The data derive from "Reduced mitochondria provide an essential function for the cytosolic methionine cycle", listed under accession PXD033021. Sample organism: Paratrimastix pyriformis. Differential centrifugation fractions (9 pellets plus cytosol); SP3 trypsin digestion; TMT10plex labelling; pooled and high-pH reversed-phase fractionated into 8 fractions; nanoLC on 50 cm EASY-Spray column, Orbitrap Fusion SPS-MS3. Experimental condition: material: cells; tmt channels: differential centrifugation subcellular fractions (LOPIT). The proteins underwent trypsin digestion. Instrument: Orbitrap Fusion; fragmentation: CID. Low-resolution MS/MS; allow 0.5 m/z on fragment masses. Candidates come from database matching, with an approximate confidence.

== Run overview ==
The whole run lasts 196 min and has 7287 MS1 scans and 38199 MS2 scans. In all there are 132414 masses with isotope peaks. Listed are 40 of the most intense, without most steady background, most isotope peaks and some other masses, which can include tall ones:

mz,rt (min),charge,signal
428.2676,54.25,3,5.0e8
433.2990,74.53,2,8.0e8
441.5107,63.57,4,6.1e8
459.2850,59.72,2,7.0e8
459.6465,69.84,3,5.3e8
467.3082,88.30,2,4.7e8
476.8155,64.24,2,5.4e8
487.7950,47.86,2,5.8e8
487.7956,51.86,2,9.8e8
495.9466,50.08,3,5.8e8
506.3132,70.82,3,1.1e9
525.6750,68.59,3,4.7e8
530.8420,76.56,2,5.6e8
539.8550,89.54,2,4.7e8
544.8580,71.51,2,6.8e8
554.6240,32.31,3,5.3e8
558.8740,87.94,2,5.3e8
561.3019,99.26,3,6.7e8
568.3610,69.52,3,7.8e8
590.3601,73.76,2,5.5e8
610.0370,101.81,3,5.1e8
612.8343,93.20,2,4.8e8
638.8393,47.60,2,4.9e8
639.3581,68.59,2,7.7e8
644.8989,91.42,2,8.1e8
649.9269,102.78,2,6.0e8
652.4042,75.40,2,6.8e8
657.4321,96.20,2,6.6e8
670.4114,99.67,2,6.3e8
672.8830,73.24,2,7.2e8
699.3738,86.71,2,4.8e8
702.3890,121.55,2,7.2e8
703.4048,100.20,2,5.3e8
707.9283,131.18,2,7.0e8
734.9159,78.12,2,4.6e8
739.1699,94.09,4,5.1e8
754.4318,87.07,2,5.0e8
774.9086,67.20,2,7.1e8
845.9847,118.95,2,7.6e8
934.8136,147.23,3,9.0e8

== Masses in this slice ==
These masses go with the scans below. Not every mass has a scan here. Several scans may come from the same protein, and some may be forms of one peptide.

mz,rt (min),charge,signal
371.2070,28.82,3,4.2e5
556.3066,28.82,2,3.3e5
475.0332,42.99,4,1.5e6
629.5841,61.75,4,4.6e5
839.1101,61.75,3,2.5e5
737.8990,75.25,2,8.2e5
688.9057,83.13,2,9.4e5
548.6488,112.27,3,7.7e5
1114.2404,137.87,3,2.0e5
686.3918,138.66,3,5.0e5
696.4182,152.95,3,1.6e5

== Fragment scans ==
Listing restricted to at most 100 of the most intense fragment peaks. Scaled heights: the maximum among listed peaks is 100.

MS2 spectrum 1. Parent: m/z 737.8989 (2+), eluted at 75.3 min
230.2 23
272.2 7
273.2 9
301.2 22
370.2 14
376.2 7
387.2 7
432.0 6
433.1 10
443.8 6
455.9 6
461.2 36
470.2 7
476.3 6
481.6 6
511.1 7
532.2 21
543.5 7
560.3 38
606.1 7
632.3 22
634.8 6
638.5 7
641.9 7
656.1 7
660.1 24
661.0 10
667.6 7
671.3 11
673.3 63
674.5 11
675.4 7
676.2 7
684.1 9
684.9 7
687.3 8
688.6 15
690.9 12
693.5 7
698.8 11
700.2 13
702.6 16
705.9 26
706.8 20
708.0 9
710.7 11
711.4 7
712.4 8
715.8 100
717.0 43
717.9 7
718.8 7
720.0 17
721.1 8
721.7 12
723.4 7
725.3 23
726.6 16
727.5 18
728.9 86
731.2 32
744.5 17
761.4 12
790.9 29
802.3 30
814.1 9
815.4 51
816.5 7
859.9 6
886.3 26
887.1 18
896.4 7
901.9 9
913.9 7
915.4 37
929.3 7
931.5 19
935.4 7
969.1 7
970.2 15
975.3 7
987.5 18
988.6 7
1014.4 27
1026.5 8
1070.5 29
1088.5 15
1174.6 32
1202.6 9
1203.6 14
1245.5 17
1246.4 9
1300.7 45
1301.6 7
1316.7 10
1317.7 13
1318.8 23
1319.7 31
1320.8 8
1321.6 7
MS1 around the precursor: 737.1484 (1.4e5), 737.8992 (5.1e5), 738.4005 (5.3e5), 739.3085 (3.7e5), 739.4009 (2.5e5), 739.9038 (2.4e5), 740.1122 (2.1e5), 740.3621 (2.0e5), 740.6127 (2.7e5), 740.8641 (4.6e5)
ID: (tmt)-AC(cam)VLAAATTPDR, confident
What each peak is:
273.2: a1
301.2: b1
387.2: y3
433.1: a2
461.2: b2
470.2: y4-H2O
532.2: a3
560.3: b3
660.1: y6
661.0: y6 iso1
673.3: b4
728.9: precursor-H2O^2
731.2: y7
744.5: b5
802.3: y8
815.4: b6
816.5: b6 iso1
886.3: b7
915.4: y9
987.5: b8
988.6: b8 iso1
1014.4: y10
1070.5: b9-H2O
1088.5: b9
1174.6: y11
1300.7: b11
1301.6: b11 iso1

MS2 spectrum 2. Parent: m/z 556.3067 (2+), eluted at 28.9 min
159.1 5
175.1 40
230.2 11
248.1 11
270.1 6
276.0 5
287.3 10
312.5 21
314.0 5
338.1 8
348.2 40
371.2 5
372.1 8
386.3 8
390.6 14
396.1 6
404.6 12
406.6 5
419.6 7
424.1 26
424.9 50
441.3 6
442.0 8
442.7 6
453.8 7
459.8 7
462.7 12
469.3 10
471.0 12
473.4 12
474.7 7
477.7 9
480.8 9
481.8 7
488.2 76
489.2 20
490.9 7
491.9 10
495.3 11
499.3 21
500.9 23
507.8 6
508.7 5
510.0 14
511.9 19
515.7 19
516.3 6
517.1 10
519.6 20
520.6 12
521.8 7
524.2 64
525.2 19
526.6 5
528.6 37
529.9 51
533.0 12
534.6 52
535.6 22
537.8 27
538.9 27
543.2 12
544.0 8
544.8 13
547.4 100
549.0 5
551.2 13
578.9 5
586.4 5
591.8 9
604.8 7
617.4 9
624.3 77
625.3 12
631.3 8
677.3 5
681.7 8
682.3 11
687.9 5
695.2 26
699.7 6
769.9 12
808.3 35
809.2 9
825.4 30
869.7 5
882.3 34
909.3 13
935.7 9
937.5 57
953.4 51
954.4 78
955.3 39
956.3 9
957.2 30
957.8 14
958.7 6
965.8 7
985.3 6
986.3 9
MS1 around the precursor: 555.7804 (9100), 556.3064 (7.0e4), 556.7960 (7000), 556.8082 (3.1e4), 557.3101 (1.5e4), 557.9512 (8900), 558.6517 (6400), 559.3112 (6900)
ID: (tmt)-GHAEALER, confident
What each peak is:
175.1: y1
287.3: b1
348.2: b5^2
396.1: a2
424.1: b2
488.2: y4
489.2: y4 iso1
495.3: b3
547.4: precursor-H2O^2
617.4: y5
624.3: b4
625.3: b4 iso1
677.3: b5-H2O
695.2: b5
808.3: b6
809.2: b6 iso1
825.4: y7
937.5: b7

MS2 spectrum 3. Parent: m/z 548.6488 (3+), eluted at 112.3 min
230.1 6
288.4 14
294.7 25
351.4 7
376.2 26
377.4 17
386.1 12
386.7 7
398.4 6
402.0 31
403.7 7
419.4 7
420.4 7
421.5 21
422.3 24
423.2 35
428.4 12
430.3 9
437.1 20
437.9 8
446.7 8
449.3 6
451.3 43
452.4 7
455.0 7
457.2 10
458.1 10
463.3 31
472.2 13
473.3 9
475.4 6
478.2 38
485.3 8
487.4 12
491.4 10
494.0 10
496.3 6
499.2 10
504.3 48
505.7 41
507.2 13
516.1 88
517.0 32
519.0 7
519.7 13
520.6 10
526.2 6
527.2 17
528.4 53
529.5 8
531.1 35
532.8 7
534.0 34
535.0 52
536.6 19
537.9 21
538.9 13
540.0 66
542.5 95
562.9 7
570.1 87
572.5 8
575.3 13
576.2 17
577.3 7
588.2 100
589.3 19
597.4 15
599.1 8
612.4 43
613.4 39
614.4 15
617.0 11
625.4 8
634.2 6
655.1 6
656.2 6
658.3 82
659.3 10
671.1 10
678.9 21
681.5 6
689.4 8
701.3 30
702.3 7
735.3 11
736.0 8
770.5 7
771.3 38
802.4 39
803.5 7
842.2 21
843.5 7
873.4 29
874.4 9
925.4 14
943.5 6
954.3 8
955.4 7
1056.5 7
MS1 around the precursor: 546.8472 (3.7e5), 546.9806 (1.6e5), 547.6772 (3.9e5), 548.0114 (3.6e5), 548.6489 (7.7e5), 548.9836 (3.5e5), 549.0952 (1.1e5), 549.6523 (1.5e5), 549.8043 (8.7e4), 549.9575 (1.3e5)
ID: (tmt)-EADLLATLHYIR, confident
What each peak is:
294.7: y4^2
402.0: y6^2
430.3: b2
437.1: y7^2
451.3: y3
452.4: y3 iso1
463.3: b7-H2O^2
472.2: b7^2
494.0: y8^2
519.7: b8-H2O^2
527.2: b3-H2O
542.5: precursor-H2O^3
588.2: y4
589.3: y4 iso1
597.4: b9^2
658.3: b4
659.3: b4 iso1
678.9: b10^2
701.3: y5
702.3: y5 iso1
735.3: b11^2
771.3: b5
802.4: y6
803.5: y6 iso1
873.4: y7
874.4: y7 iso1
943.5: b7
1056.5: b8

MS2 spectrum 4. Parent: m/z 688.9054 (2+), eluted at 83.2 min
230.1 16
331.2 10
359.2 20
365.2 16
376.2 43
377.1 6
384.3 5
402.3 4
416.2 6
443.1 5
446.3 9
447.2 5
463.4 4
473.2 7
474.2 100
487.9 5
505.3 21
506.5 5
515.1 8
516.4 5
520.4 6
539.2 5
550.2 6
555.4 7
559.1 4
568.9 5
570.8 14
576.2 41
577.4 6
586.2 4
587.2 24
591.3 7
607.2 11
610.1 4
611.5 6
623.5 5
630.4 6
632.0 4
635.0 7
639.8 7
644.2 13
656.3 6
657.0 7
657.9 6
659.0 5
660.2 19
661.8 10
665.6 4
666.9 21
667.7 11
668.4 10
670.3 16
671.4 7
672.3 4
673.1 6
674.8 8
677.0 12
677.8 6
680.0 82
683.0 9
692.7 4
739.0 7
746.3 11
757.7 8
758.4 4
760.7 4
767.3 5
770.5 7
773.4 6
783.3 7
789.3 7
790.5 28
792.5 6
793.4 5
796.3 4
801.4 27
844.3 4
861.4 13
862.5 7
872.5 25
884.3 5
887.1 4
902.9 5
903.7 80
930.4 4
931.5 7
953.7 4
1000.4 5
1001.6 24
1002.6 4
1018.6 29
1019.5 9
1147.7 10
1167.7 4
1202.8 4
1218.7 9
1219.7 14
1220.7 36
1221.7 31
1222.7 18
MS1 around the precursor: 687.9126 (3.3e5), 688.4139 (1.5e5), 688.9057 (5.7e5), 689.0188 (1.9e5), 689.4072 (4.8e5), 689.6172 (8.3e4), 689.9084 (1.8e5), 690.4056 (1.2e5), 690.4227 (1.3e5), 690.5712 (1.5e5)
ID: (tmt)-EDLATLEK(tmt), likely
What each peak is:
331.2: a1
359.2: b1
376.2: y1
377.1: y1 iso1
446.3: a2
474.2: b2
505.3: y2
506.5: y2 iso1
587.2: b3
680.0: precursor-H2O^2
773.4: y5-NH3
790.5: y5
872.5: b6
903.7: y6
1001.6: b7
1002.6: b7 iso1
1018.6: y7
1019.5: y7 iso1

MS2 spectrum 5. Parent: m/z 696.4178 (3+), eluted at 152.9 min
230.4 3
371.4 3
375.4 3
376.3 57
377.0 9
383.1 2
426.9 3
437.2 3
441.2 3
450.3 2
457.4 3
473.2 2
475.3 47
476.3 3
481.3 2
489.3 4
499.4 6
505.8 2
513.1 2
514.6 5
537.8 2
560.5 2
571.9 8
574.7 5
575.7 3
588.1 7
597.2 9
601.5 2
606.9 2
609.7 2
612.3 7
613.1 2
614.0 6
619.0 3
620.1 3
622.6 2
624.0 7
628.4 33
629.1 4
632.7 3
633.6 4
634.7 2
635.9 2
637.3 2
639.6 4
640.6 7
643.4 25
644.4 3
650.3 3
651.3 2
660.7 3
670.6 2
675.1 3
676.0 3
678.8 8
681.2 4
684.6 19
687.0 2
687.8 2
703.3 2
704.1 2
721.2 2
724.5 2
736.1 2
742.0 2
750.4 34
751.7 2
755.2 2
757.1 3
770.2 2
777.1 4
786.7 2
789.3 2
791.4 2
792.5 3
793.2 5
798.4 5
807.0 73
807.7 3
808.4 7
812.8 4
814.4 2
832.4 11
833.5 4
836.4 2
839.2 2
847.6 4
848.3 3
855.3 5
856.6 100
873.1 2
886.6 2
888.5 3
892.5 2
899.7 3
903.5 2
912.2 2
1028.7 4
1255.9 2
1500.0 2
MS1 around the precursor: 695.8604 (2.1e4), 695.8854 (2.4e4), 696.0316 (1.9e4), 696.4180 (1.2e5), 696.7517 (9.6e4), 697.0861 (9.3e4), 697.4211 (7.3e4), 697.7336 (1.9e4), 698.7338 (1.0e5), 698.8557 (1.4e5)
ID: none found

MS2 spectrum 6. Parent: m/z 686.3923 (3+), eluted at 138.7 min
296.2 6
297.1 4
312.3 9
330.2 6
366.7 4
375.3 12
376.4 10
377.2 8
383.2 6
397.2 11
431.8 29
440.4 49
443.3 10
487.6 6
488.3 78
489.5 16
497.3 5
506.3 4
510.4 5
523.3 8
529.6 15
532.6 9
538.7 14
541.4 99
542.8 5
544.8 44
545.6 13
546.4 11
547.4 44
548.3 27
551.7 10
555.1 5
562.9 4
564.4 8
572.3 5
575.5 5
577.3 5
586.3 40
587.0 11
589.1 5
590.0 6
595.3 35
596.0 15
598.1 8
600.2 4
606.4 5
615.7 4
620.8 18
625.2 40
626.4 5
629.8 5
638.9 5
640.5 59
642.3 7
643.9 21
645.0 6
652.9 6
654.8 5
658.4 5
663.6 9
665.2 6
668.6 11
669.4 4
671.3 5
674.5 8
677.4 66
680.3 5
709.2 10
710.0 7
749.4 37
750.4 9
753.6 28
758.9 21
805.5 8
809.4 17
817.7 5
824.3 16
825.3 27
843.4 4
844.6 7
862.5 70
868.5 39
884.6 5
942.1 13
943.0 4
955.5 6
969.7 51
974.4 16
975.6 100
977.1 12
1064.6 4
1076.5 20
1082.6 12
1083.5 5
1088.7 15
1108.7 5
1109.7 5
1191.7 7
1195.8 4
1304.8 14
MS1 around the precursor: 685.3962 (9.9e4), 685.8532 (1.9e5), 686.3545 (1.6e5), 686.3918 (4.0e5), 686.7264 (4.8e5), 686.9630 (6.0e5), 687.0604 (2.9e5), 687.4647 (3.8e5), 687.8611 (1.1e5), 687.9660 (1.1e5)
ID: (tmt)-YLNELLLTDLVTGAHR, confident
What each peak is:
312.3: y2
383.2: y3
440.4: y4
506.3: b2
523.3: y5-H2O
541.4: y5
595.3: b8^2
640.5: y6
749.4: b4
750.4: b4 iso1
753.6: y7
758.9: b11^2
824.3: y15-H2O^2
844.6: b5-H2O
862.5: b5
868.5: y8
942.1: b15^2
969.7: y9
975.6: b6
1082.6: y10
1083.5: y10 iso1
1088.7: b7
1195.8: y11
1304.8: b9

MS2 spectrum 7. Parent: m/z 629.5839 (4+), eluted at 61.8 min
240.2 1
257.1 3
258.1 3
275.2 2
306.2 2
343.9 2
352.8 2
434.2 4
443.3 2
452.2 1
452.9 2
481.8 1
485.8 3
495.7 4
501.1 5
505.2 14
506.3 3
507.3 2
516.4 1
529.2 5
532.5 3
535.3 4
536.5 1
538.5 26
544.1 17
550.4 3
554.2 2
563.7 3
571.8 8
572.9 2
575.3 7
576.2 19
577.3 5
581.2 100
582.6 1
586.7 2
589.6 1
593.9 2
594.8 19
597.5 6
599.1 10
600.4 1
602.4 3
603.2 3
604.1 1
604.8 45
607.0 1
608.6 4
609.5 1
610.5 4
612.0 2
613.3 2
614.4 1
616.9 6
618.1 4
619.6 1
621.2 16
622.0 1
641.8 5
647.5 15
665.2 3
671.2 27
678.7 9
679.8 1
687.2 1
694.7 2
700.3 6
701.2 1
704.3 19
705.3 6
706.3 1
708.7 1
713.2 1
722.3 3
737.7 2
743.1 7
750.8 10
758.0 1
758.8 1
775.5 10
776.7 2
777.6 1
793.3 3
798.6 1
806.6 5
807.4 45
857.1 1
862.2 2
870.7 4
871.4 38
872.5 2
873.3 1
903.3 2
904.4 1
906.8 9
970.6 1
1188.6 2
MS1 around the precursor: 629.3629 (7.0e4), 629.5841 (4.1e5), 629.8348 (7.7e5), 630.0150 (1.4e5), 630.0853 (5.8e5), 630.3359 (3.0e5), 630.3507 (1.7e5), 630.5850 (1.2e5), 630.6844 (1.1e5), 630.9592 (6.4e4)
ID: (tmt)-LHLQQLHQQEQQAQAAQMR, confident
What each peak is:
306.2: y2
434.2: y3
505.2: y4
506.3: y4 iso1
538.5: b11^3
571.8: y10-H2O^2
576.2: y5
577.3: y5 iso1
581.2: y10^2 or b12^3
604.8: b13^3
647.5: b14^3
671.2: b15^3
678.7: b9^2
704.3: y6
705.3: y6 iso1
743.1: b10^2
775.5: y7
807.4: b11^2
871.4: b12^2
906.8: b13^2

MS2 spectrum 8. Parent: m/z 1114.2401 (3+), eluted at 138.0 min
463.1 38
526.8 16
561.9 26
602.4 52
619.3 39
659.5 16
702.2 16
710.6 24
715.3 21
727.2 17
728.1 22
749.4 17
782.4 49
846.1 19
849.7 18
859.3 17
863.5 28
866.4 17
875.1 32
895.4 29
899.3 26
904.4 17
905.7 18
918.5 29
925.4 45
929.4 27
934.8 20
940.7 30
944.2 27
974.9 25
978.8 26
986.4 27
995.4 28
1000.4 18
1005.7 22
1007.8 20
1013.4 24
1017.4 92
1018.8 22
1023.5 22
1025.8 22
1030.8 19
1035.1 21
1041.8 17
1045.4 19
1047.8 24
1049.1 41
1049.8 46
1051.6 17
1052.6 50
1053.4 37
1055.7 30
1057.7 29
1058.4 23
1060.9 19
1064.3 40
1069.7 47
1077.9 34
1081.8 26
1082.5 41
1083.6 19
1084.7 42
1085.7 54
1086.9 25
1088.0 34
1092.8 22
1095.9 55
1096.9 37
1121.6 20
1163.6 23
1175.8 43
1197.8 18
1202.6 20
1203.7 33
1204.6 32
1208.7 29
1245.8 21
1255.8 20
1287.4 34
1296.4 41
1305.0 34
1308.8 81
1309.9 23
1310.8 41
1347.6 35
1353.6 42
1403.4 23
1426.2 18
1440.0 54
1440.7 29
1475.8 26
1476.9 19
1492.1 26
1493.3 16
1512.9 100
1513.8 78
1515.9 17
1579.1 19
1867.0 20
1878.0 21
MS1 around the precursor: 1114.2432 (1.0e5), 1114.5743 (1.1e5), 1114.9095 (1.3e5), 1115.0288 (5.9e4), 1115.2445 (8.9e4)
ID: not identified

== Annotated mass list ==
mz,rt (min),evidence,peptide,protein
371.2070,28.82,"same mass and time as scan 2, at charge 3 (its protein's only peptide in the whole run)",(tmt)-GHAEALER,Uncharacterized protein (A0ABQ8UAW7) (rests on one peptide)
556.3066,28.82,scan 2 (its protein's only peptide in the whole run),(tmt)-GHAEALER,Uncharacterized protein (A0ABQ8UAW7) (rests on one peptide)
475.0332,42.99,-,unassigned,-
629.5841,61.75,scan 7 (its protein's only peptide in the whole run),(tmt)-LHLQQLHQQEQQAQAAQMR,Uncharacterized protein (A0ABQ8UPX3) (rests on one peptide)
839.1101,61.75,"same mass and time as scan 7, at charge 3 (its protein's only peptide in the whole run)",(tmt)-LHLQQLHQQEQQAQAAQMR,Uncharacterized protein (A0ABQ8UPX3) (rests on one peptide)
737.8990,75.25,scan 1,(tmt)-AC(cam)VLAAATTPDR,Uncharacterized protein (A0ABQ8UKH2)
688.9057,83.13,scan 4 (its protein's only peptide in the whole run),(tmt)-EDLATLEK(tmt) (uncertain),"Tubulin alpha chain (A0ABQ8UC09), if the peptide is right (rests on one peptide)"
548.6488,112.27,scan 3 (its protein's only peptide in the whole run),(tmt)-EADLLATLHYIR,Uncharacterized protein (A0ABQ8U7W0) (rests on one peptide)
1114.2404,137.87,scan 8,unassigned,-
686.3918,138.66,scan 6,(tmt)-YLNELLLTDLVTGAHR,Uncharacterized protein (A0ABQ8UKH2)
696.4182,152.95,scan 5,unassigned,-

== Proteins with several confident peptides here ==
- Scans 1 and 6: 2 peptides of Uncharacterized protein (PAPYR_4101, A0ABQ8UKH2). These scans cover residues 650-665 and 1331-1342 of its 1513 residues.